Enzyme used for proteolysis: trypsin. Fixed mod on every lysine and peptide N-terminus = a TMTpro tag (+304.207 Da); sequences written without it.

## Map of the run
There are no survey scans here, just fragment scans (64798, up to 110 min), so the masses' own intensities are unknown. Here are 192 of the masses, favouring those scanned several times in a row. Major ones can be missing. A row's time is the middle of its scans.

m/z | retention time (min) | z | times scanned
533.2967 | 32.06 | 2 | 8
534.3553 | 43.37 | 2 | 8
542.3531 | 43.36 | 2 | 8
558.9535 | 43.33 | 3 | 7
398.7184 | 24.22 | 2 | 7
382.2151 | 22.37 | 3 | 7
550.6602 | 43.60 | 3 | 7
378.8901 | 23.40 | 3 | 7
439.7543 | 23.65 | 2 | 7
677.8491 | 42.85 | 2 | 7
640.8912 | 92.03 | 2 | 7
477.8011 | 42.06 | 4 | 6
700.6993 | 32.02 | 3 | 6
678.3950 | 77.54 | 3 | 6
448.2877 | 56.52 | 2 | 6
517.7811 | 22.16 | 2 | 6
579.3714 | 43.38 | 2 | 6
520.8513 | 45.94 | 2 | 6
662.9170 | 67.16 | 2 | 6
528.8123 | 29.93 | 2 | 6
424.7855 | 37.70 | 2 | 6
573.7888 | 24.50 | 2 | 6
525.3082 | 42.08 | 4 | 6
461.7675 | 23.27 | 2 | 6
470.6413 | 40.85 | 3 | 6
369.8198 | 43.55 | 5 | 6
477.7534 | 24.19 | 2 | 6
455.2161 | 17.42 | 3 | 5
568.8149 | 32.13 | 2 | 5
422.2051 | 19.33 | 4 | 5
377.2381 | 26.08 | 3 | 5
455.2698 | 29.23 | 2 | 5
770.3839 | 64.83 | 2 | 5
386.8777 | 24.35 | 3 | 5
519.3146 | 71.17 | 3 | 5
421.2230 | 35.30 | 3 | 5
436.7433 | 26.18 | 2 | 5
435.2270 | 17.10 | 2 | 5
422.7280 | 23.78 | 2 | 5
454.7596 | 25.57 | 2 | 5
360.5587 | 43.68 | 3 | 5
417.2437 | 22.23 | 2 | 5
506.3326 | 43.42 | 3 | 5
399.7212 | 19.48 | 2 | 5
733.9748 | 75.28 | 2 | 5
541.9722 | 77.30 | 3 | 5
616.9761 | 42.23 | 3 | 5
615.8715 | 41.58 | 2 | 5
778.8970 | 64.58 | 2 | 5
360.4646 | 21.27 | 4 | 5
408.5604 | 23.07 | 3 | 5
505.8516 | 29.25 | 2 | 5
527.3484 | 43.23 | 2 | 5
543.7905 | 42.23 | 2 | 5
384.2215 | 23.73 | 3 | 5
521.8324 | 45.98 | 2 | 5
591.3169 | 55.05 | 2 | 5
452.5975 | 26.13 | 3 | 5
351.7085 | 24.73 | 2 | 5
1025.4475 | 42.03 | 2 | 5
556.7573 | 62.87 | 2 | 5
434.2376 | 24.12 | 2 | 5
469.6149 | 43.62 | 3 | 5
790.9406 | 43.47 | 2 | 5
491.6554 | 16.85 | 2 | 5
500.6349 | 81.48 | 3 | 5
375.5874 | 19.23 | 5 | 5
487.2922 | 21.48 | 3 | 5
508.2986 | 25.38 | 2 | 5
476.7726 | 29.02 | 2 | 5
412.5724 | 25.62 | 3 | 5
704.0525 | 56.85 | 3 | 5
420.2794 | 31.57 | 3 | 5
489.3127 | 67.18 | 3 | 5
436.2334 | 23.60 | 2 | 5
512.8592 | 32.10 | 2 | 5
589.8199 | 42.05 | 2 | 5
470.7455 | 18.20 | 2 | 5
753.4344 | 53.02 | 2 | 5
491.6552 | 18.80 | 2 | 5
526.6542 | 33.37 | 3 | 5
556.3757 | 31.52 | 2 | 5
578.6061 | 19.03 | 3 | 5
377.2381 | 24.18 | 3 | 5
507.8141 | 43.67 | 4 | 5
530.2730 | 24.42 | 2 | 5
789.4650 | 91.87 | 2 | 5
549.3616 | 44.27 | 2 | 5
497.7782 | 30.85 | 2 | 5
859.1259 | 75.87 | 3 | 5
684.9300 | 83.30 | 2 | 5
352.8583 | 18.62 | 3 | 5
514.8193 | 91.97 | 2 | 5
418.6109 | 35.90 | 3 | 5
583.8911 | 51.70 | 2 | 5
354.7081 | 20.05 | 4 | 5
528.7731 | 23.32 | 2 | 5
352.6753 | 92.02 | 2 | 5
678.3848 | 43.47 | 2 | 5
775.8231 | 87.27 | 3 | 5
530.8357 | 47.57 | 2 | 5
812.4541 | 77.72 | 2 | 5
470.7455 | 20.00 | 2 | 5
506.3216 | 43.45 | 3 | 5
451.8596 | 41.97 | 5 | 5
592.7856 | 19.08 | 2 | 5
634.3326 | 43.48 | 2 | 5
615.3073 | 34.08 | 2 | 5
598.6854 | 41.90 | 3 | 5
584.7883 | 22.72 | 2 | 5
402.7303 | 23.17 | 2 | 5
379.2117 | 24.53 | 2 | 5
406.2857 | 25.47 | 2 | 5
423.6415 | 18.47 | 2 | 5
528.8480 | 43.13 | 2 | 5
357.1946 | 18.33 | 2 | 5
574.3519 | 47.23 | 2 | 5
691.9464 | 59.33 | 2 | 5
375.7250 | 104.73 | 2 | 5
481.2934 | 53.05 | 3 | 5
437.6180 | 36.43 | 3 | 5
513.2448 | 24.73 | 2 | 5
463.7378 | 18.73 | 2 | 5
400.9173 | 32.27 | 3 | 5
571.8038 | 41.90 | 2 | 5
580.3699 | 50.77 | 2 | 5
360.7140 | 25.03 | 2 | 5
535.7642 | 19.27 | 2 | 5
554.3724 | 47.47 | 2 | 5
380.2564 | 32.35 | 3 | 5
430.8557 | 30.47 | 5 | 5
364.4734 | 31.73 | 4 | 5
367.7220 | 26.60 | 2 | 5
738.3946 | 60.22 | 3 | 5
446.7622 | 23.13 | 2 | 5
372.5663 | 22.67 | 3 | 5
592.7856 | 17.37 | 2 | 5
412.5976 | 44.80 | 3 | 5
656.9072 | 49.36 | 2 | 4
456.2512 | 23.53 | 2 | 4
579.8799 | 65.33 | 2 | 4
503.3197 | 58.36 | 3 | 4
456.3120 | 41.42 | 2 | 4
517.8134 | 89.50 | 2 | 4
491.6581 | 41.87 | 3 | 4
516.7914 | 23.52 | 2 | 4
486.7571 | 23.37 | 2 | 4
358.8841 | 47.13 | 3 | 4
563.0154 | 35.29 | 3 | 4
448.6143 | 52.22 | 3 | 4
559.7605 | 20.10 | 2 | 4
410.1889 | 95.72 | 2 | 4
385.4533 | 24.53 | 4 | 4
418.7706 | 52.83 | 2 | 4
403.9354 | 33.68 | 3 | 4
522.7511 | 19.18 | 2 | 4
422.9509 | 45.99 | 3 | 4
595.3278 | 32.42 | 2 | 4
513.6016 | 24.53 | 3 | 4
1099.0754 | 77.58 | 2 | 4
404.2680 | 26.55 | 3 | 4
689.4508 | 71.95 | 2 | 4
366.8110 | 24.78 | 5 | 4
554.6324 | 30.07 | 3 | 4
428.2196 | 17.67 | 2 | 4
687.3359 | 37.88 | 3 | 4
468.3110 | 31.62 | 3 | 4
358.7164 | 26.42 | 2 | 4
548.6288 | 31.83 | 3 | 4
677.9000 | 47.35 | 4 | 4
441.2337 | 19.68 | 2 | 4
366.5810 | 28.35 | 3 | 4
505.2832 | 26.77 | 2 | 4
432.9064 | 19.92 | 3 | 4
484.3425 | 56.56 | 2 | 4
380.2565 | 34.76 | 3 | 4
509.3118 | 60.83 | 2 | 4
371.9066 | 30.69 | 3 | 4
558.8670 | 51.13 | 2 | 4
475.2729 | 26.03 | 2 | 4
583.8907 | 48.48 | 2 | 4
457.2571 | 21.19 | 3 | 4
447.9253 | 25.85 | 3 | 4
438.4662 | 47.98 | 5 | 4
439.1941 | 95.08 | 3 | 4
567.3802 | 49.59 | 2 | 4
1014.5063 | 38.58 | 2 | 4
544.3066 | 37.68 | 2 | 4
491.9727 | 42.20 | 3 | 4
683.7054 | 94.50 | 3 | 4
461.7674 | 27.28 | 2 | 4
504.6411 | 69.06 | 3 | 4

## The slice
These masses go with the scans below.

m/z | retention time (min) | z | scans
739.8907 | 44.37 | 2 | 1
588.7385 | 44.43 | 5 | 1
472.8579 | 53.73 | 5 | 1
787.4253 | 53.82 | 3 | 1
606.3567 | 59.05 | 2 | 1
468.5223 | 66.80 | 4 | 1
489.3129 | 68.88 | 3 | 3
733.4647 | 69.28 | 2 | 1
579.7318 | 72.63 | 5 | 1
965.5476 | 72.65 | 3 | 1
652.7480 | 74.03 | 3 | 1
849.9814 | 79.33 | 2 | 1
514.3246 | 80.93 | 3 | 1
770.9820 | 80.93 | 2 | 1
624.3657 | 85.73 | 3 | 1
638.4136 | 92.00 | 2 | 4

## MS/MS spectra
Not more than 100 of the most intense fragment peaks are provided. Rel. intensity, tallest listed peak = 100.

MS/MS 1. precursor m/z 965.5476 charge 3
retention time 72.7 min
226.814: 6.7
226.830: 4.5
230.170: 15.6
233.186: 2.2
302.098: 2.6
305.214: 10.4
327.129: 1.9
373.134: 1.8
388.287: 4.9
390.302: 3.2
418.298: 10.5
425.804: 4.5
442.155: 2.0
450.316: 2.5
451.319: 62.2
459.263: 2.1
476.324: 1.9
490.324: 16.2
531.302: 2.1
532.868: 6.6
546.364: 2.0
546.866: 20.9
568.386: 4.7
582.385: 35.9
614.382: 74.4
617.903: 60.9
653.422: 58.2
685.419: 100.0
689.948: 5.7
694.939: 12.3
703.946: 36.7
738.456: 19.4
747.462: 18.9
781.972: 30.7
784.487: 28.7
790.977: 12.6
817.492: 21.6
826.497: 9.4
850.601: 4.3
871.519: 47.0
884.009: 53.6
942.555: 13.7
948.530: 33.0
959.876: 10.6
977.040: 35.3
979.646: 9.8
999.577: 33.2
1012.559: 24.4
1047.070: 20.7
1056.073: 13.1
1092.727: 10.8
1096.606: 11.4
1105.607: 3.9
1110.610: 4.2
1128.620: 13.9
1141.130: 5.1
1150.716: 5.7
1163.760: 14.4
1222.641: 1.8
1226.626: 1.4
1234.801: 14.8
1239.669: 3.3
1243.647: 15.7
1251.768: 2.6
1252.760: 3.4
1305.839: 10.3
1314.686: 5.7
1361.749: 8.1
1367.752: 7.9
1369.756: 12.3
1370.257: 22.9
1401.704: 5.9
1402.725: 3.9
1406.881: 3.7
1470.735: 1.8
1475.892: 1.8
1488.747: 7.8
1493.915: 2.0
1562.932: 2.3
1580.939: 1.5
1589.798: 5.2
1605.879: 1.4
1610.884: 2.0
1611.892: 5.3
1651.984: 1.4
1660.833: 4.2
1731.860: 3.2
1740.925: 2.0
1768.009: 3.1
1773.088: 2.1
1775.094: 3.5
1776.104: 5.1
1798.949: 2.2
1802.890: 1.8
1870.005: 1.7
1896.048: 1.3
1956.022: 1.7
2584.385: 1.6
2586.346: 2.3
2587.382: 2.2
Interpretation: LKELAAATSSADEGASVAYK
Match probability: 99%
Assigned peaks: 685.419 = y3, 614.382 = y2, 451.319 = y1, 617.903 = b6 2+, 653.422 = b7 2+, 884.009 = b12 2+, 871.519 = y5, 703.946 = b8 2+, 582.385 = b5 2+, 977.040 = b14 2+, 999.577 = y7, 948.530 = b13 2+, 781.972 = b10-H2O 2+, 784.487 = y4, 1012.559 = b15 2+, 817.492 = b11-H2O 2+, 546.866 = b4 2+, 1047.070 = b16-H2O 2+, 738.456 = b9-H2O 2+, 747.462 = b9 2+, 490.324 = b3 2+, 1243.647 = y9, 1234.801 = b6, 1163.760 = b5, 1128.620 = y8, 942.555 = y6, 1056.073 = b16 2+, 790.977 = b10 2+, 694.939 = b8-H2O 2+, 1096.606 = b17-H2O 2+, 1092.727 = b4, 959.876 = precursor-NH3 3+, 418.298 = b1, 305.214 = tag ion, 1305.839 = b7, 979.646 = b3, 826.497 = b11 2+, 1488.747 = y12, 1401.704 = y11, 1314.686 = y10, 1589.798 = y13, 1141.130 = b18 2+, 425.804 = b2 2+, 850.601 = b2, 1110.610 = y8-H2O, 1660.833 = y14, 1105.607 = b17 2+, 1406.881 = b8, 1731.860 = y15, 390.302 = a1, 302.098 = int. DEG, 1562.932 = b10-H2O, 1493.915 = b9, 373.134 = int. ADEG, 1475.892 = b9-H2O, 1470.735 = y12-H2O, 1580.939 = b10, 1226.626 = y9-NH3, 1651.984 = b11, 1896.048 = b13

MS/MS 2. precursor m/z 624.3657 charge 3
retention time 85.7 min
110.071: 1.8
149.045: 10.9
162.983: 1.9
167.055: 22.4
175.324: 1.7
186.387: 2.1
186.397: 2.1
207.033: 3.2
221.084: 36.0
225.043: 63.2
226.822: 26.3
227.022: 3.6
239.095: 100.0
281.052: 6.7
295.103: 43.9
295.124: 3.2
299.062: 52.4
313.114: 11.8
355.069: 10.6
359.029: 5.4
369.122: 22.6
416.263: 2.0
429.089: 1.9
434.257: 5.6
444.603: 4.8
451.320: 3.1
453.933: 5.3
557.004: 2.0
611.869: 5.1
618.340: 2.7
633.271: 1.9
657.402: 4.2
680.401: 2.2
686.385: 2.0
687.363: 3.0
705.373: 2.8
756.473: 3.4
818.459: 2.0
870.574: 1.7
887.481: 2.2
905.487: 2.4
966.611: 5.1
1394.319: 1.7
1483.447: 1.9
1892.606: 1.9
Interpretation: Q(deam)PSSLSPLVQLAGIR
Match probability: 85%
Other candidates: something else - 15%
Assigned peaks: 434.257 = b1, 966.611 = y9, 657.402 = y6, 756.473 = y7, 687.363 = b4-H2O, 705.373 = b4, 618.340 = b3, 905.487 = b6, 887.481 = b6-H2O, 818.459 = b5, 416.263 = y4

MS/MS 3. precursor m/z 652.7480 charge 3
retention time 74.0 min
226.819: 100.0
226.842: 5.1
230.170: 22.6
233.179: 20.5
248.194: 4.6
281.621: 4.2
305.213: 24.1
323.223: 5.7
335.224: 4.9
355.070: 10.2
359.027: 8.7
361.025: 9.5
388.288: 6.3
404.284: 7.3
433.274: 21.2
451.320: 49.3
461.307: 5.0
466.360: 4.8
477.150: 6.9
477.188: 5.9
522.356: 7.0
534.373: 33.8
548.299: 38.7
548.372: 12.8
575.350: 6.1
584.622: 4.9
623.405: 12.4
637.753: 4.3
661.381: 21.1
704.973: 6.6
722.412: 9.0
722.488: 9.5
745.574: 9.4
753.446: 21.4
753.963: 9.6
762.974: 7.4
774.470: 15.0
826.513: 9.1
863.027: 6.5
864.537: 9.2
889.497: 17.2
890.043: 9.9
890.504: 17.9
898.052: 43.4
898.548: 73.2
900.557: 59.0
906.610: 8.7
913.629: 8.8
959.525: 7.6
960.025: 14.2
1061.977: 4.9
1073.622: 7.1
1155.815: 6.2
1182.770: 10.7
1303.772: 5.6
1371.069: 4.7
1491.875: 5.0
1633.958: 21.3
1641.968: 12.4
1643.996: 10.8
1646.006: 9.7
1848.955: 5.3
Interpretation: QDIIDALKK
Match probability: 99%
Assigned peaks: 451.320 = y1, 548.299 = b2, 534.373 = y4 2+, 305.213 = tag ion, 433.274 = b1, 661.381 = b3, 890.504 = b5 isotope, 889.497 = b5, 774.470 = b4, 1182.770 = y5, 753.963 = y8-NH3 2+, 1073.622 = b7, 704.973 = y7 2+

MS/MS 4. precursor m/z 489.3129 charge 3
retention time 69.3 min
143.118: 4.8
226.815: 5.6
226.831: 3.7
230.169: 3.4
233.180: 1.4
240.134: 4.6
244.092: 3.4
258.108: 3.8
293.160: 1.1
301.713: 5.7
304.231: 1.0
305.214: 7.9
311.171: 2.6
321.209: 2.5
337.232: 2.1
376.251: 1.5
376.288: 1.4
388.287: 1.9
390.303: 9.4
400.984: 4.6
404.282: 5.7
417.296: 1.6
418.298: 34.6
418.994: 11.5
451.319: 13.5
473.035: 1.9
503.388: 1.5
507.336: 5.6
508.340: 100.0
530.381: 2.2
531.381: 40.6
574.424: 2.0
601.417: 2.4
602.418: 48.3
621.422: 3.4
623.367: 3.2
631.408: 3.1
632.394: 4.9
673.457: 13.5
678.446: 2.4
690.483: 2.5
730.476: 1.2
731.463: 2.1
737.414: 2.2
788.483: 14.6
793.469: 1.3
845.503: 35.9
Interpretation: ILAAN(deam)GIGK
Match probability: 99%
Assigned peaks: 508.340 = y2, 602.418 = b3, 531.381 = b2, 845.503 = b6, 418.298 = b1, 788.483 = b5, 673.457 = b4, 451.319 = y1, 390.303 = a1, 305.214 = tag ion, 258.108 = int. AAN(deam), 244.092 = int. AN(deam)G, 621.422 = y3, 678.446 = y4, 574.424 = a3, 503.388 = a2, 793.469 = y5

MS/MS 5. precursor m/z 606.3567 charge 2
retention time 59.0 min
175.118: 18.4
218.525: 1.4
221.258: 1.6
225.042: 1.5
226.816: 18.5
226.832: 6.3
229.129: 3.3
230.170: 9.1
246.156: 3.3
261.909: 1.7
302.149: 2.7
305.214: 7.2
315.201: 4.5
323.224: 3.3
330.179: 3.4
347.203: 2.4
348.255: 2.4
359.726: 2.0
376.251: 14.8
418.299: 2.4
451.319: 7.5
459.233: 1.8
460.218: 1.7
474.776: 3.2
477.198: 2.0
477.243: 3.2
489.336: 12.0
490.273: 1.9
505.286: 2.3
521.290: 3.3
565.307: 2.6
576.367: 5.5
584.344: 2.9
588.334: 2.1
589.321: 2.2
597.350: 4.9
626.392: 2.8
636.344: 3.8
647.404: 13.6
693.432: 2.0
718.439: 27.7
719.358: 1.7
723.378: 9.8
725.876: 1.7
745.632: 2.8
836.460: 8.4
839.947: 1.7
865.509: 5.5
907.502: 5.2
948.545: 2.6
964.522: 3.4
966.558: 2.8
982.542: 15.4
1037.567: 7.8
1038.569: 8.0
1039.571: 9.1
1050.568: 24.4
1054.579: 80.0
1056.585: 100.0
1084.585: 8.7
Interpretation: AISAAFTAR
Match probability: 99%
Assigned peaks: 718.439 = b5, 175.118 = y1, 376.251 = b1, 647.404 = b4, 489.336 = b2, 723.378 = y7, 836.460 = y8, 305.214 = tag ion, 865.509 = b6, 576.367 = b3, 597.350 = precursor-H2O 2+, 636.344 = y6, 330.179 = y3-NH3, 246.156 = y2, 229.129 = y2-NH3, 477.243 = y4-NH3, 966.558 = b7, 948.545 = b7-H2O, 565.307 = y5, 348.255 = a1, 347.203 = y3

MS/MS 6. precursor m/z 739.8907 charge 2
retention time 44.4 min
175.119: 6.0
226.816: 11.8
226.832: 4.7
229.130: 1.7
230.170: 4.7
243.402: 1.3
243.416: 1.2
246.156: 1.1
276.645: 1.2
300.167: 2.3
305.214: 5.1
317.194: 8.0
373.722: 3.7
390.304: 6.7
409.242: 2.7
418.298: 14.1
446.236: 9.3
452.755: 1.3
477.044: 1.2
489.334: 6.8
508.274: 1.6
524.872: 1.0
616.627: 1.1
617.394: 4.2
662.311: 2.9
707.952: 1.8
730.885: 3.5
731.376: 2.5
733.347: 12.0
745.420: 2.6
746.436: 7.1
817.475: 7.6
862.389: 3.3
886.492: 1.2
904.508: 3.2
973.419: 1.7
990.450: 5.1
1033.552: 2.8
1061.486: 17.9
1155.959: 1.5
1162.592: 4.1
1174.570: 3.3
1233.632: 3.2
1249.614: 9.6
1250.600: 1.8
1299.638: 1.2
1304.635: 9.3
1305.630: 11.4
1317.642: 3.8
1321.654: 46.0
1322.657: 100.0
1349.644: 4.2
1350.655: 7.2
Interpretation: LATDEEAQAAR
Match probability: 75%
Other candidates: something else - 25%
Assigned peaks: 1061.486 = y10, 418.298 = b1, 317.194 = y3, 489.334 = b2, 390.304 = a1, 175.119 = y1, 990.450 = y9, 305.214 = tag ion, 1162.592 = b8, 730.885 = precursor-H2O 2+, 1233.632 = b9, 731.376 = precursor-NH3 2+, 300.167 = y3-NH3, 973.419 = y9-NH3, 229.130 = y2-NH3, 246.156 = y2

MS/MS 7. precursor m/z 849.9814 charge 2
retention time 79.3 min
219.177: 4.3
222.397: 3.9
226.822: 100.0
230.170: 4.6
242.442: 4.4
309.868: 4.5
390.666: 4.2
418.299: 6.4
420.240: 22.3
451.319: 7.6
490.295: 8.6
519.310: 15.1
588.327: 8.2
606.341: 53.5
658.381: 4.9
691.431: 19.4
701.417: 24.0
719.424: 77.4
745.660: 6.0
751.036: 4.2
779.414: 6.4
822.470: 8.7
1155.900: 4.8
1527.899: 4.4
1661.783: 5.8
Interpretation: none found

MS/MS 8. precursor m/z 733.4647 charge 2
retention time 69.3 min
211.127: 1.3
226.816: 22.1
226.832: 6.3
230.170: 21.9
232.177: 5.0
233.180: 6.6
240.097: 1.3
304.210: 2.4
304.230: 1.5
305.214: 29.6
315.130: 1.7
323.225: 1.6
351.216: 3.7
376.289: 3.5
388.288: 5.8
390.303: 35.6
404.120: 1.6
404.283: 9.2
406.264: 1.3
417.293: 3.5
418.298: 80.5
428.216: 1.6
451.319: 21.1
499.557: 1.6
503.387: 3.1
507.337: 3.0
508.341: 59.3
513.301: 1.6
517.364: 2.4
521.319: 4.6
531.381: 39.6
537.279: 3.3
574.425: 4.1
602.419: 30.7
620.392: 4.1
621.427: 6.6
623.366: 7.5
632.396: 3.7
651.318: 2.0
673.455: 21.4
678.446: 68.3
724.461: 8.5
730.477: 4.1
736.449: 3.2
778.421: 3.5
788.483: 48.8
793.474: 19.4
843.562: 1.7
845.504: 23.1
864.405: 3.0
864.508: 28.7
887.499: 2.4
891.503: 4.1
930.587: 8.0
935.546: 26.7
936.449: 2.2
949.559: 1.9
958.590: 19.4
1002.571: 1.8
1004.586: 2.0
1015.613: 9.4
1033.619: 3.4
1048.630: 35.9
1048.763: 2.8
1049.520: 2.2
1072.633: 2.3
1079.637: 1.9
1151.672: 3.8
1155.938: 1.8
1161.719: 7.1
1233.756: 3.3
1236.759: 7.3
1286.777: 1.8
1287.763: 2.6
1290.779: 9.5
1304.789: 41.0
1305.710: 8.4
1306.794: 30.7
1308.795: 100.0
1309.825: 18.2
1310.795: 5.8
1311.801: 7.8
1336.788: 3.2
The same neutral mass as scan 4, at another charge and at about the same time. The peaks in common include that scan's b4, b5, b6, y1, y2, y3, y4 and y5.
Interpretation: ILAAN(deam)GIGK
Match probability: 99%
Assigned peaks: 418.298 = b1, 678.446 = y4, 508.341 = y2, 788.483 = b5, 531.381 = b2, 1048.630 = y8, 390.303 = a1, 602.419 = b3, 305.214 = tag ion, 864.508 = y6, 935.546 = y7, 845.504 = b6, 673.455 = b4, 451.319 = y1, 793.474 = y5, 958.590 = b7, 1015.613 = b8, 724.461 = precursor-H2O 2+, 930.587 = a7, 621.427 = y3, 574.425 = a3, 503.387 = a2, 315.130 = int. AAN(deam)G

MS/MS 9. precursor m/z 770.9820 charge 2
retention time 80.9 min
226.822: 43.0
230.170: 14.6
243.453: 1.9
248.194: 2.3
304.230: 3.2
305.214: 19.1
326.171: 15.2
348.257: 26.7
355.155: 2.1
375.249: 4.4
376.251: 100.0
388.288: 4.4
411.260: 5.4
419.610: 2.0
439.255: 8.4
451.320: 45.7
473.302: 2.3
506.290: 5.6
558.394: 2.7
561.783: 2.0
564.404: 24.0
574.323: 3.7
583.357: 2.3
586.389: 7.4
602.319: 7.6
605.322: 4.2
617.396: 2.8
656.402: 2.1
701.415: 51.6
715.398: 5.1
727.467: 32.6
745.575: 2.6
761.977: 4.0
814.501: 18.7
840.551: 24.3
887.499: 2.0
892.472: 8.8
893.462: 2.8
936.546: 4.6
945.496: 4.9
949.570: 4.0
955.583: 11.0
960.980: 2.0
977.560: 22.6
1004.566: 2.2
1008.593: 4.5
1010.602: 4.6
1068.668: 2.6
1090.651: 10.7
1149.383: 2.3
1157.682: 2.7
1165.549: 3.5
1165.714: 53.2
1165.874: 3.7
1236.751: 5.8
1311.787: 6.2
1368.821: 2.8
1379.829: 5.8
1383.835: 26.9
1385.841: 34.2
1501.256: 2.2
Interpretation: APLDIYLK
Match probability: 99%
Assigned peaks: 376.251 = b1, 1165.714 = y7, 701.415 = b4, 451.320 = y1, 727.467 = y3, 348.257 = a1, 840.551 = y4, 564.404 = y2, 977.560 = b6, 305.214 = tag ion, 814.501 = b5, 326.171 = int. PLD, 955.583 = y5, 1090.651 = b7, 439.255 = int. PLDI, 602.319 = int. PLDIY, 586.389 = b3, 715.398 = int. PLDIYL, 761.977 = precursor-H2O 2+, 949.570 = a6, 558.394 = a3, 1068.668 = y6, 473.302 = b2, 583.357 = y7 2+

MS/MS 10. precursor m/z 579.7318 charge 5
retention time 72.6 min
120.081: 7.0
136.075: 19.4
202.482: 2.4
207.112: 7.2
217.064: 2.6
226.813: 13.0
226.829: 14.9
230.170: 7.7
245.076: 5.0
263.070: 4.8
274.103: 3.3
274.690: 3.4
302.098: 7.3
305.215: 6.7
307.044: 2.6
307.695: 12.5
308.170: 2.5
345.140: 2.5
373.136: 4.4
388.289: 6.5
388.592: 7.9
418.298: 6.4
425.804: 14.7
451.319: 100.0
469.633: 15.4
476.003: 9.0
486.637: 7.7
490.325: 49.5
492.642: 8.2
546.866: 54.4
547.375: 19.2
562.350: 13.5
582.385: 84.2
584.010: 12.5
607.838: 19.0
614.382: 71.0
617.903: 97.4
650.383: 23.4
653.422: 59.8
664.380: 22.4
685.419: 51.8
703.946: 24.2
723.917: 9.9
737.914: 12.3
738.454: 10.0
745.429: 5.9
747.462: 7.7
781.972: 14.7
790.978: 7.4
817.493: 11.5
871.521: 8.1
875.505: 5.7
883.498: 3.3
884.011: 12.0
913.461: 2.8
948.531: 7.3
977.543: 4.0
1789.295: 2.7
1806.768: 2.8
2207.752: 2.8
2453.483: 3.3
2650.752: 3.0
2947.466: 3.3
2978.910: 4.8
The same neutral mass as scan 1, at another charge and at about the same time. The peaks in common include that scan's b9 2+, b10 2+, b12 2+, b13 2+, y1, y2, y3 and y5.
Interpretation: LKELAAATSSADEGASVAYK
Match probability: 99%
Assigned peaks: 451.319 = y1, 617.903 = b6 2+, 582.385 = b5 2+, 614.382 = y2, 653.422 = b7 2+, 546.866 = b4 2+, 685.419 = y3, 490.325 = b3 2+, 703.946 = b8 2+, 136.075 = immonium Y, 781.972 = b10-H2O 2+, 425.804 = b2 2+, 562.350 = int. KE, 307.695 = y2 2+, 884.011 = b12 2+, 817.493 = b11-H2O 2+, 738.454 = b9-H2O 2+, 871.521 = y5, 747.462 = b9 2+, 790.978 = b10 2+, 302.098 = int. DEG, 948.531 = b13 2+, 305.215 = tag ion, 418.298 = b1, 875.505 = b12-NH3 2+, 245.076 = int. DE, 373.136 = int. ADEG, 274.103 = int. SAD, 345.140 = int. EGAS

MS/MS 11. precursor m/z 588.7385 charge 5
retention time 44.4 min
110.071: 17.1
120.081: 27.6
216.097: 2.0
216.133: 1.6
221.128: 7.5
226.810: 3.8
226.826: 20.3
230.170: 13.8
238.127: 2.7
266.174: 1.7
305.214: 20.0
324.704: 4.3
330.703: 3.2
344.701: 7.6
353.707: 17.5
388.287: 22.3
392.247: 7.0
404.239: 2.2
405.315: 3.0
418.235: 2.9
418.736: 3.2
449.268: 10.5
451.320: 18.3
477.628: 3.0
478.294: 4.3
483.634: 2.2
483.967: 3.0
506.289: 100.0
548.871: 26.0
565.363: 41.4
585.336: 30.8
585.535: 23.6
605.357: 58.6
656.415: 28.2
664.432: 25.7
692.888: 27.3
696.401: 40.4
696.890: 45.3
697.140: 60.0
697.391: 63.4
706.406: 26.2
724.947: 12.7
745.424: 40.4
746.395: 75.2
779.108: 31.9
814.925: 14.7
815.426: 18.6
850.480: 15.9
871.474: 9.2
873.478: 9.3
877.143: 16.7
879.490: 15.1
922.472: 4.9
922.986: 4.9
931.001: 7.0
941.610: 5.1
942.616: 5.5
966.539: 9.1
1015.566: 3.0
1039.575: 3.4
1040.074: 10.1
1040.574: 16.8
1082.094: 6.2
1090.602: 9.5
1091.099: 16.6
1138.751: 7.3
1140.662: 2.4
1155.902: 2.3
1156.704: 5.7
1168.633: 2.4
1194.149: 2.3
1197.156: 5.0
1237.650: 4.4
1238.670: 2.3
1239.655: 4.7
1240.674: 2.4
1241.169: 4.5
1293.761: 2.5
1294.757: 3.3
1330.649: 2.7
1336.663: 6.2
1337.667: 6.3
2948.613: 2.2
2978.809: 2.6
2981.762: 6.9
Interpretation: SGGVTFAARPQDHSQKVNK
Match probability: 99%
Assigned peaks: 506.289 = b3, 746.395 = b12 2+, 605.357 = b4, 565.363 = y2, 745.424 = y14 3+, 696.401 = y13 3+, 779.108 = y15 3+, 585.336 = precursor-NH3 5+, 656.415 = y6 2+, 120.081 = immonium F, 706.406 = b5, 548.871 = y4 2+, 664.432 = y3, 585.535 = precursor-NH3 5+ isotope, 305.214 = tag ion, 815.426 = b13 2+ isotope, 451.320 = y1, 110.071 = immonium H, 814.925 = b13 2+, 724.947 = y7 2+, 449.268 = b2, 392.247 = b1, 922.472 = b15 2+, 478.294 = a3, 483.967 = y7 3+ isotope, 483.634 = y7 3+, 216.097 = int. SQ

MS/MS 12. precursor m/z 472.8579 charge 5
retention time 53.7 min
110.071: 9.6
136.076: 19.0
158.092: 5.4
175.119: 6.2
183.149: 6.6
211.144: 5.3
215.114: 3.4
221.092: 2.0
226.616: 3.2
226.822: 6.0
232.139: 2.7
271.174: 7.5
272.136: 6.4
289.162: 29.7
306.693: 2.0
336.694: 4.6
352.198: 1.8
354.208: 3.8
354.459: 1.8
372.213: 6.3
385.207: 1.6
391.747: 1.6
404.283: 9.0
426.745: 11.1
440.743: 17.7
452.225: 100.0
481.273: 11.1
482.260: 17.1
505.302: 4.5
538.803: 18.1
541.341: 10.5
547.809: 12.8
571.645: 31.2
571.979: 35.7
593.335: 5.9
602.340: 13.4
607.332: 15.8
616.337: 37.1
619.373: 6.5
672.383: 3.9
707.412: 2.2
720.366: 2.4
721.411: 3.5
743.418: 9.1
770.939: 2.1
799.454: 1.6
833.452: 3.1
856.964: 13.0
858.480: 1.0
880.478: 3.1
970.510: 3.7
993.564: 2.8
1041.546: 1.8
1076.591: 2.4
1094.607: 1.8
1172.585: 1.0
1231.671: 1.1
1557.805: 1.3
Interpretation: VHMAHITHPLVGDPVYGGR
Match probability: 99%
Assigned peaks: 452.225 = y4, 616.337 = b8 2+, 571.979 = b13 3+ isotope, 571.645 = b13 3+, 289.162 = y3, 136.076 = immonium Y, 538.803 = b7-H2O 2+, 440.743 = b5 2+, 482.260 = int. PLVGD, 607.332 = b8-H2O 2+, 856.964 = b13 2+, 547.809 = b7 2+, 481.273 = b10 3+, 541.341 = b2, 110.071 = immonium H, 743.418 = b4, 404.283 = b1, 271.174 = b2 2+, 183.149 = int. PL-CO, 272.136 = y3-NH3, 372.213 = b4 2+, 175.119 = y1, 158.092 = y1-NH3, 211.144 = int. PL, 336.694 = b3 2+, 672.383 = b3, 721.411 = b10 2+, 215.114 = y2-NH3, 226.616 = y4 2+, 880.478 = b5, 993.564 = b6, 232.139 = y2, 1076.591 = b7-H2O, 770.939 = b11 2+, 221.092 = int. YG, 352.198 = int. HIT, 1094.607 = b7, 799.454 = b12 2+, 385.207 = int. LVGD, 1231.671 = b8

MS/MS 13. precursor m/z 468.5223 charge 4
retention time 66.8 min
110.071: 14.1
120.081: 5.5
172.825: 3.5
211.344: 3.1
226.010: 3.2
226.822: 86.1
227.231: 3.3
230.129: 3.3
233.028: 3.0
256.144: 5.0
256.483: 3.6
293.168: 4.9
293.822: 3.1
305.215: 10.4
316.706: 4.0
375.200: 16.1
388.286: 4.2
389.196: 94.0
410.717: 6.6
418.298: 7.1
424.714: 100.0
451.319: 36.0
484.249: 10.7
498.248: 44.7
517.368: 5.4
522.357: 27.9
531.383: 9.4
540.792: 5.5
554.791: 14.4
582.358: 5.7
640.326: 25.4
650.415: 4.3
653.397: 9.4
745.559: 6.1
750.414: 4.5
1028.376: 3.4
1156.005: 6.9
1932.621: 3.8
Interpretation: GYDHAFLLQAK
Match probability: 99%
Assigned peaks: 424.714 = b5 2+, 389.196 = b4 2+, 498.248 = b6 2+, 451.319 = y1, 522.357 = y2, 640.326 = b3, 554.791 = b7 2+, 110.071 = immonium H, 305.215 = tag ion, 120.081 = immonium F, 650.415 = y3

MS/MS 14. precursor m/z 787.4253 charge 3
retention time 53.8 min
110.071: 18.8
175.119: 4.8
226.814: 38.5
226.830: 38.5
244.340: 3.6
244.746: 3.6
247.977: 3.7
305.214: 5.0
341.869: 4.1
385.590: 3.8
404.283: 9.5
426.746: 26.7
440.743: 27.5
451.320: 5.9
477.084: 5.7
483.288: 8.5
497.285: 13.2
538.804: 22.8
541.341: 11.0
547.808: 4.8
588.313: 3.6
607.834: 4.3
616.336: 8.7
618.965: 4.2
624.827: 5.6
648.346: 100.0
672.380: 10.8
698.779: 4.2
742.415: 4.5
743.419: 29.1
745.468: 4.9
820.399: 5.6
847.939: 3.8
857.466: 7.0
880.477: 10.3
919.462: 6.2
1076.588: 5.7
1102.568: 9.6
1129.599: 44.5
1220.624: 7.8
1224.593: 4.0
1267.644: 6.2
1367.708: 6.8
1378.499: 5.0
Same neutral mass as scan 12, at another charge and at about the same time. Recurring here: scan 12's b2, b3, b4, b5, b5 2+, b7 2+, b8 2+ and y1.
Interpretation: VHMAHITHPLVGDPVYGGR
Match probability: 99%
Assigned peaks: 648.346 = y6, 1129.599 = y11, 743.419 = b4, 440.743 = b5 2+, 538.804 = b7-H2O 2+, 110.071 = immonium H, 497.285 = b6 2+, 541.341 = b2, 672.380 = b3, 880.477 = b5, 404.283 = b1, 616.336 = b8 2+, 1367.708 = y13, 919.462 = y9, 624.827 = y12-H2O 2+, 820.399 = y8, 305.214 = tag ion, 547.808 = b7 2+, 175.119 = y1

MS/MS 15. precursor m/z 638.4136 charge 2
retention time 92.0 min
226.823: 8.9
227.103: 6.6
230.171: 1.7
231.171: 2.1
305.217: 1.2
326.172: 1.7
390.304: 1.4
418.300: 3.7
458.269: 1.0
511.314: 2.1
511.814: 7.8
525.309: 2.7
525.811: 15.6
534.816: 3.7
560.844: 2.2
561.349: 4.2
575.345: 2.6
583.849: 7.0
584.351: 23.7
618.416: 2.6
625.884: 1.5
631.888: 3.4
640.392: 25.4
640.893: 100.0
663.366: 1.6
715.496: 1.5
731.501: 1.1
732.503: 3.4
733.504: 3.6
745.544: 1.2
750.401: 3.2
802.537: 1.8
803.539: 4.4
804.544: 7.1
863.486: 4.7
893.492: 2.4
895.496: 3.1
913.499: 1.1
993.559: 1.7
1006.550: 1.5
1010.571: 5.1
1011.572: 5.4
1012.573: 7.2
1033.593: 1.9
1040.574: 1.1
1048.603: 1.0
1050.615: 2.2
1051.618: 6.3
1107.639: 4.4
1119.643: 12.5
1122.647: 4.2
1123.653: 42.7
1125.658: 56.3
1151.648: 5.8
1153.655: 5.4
Interpretation: unassigned

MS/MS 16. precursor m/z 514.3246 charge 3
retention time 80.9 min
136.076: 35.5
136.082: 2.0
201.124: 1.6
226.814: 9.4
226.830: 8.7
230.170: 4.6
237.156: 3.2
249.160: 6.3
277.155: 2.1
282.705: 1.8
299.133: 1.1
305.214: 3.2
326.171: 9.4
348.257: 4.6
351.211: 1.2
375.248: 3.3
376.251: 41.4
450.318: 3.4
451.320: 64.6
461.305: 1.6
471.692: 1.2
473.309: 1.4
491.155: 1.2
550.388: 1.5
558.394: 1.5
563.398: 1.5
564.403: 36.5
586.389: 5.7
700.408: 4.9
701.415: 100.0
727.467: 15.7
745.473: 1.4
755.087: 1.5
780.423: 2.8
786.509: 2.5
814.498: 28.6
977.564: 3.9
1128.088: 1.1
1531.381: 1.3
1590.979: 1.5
Same neutral mass as scan 9, in a different charge state and at about the same time. Shared peaks include that scan's b2, b3, b4, b5, b6, y1, y2 and y3.
Interpretation: APLDIYLK
Match probability: 99%
Assigned peaks: 701.415 = b4, 451.320 = y1, 376.251 = b1, 564.403 = y2, 136.076 = immonium Y, 814.498 = b5, 727.467 = y3, 326.171 = int. PLD, 249.160 = int. IY-CO, 586.389 = b3, 348.257 = a1, 977.564 = b6, 305.214 = tag ion, 786.509 = a5, 277.155 = int. IY, 282.705 = y2 2+, 558.394 = a3, 473.309 = b2

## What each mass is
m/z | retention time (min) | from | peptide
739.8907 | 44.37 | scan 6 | LATDEEAQAAR (uncertain)
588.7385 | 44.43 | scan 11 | SGGVTFAARPQDHSQKVNK
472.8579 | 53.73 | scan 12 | VHMAHITHPLVGDPVYGGR
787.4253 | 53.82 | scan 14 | VHMAHITHPLVGDPVYGGR
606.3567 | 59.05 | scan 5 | AISAAFTAR
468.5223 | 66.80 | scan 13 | GYDHAFLLQAK
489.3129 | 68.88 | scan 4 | ILAAN(deam)GIGK
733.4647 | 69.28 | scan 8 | ILAAN(deam)GIGK
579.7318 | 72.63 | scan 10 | LKELAAATSSADEGASVAYK
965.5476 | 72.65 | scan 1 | LKELAAATSSADEGASVAYK
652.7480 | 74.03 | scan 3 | QDIIDALKK
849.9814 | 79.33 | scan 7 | unknown
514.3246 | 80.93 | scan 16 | APLDIYLK
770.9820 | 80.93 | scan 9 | APLDIYLK
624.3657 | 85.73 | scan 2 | Q(deam)PSSLSPLVQLAGIR
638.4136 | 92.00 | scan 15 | unknown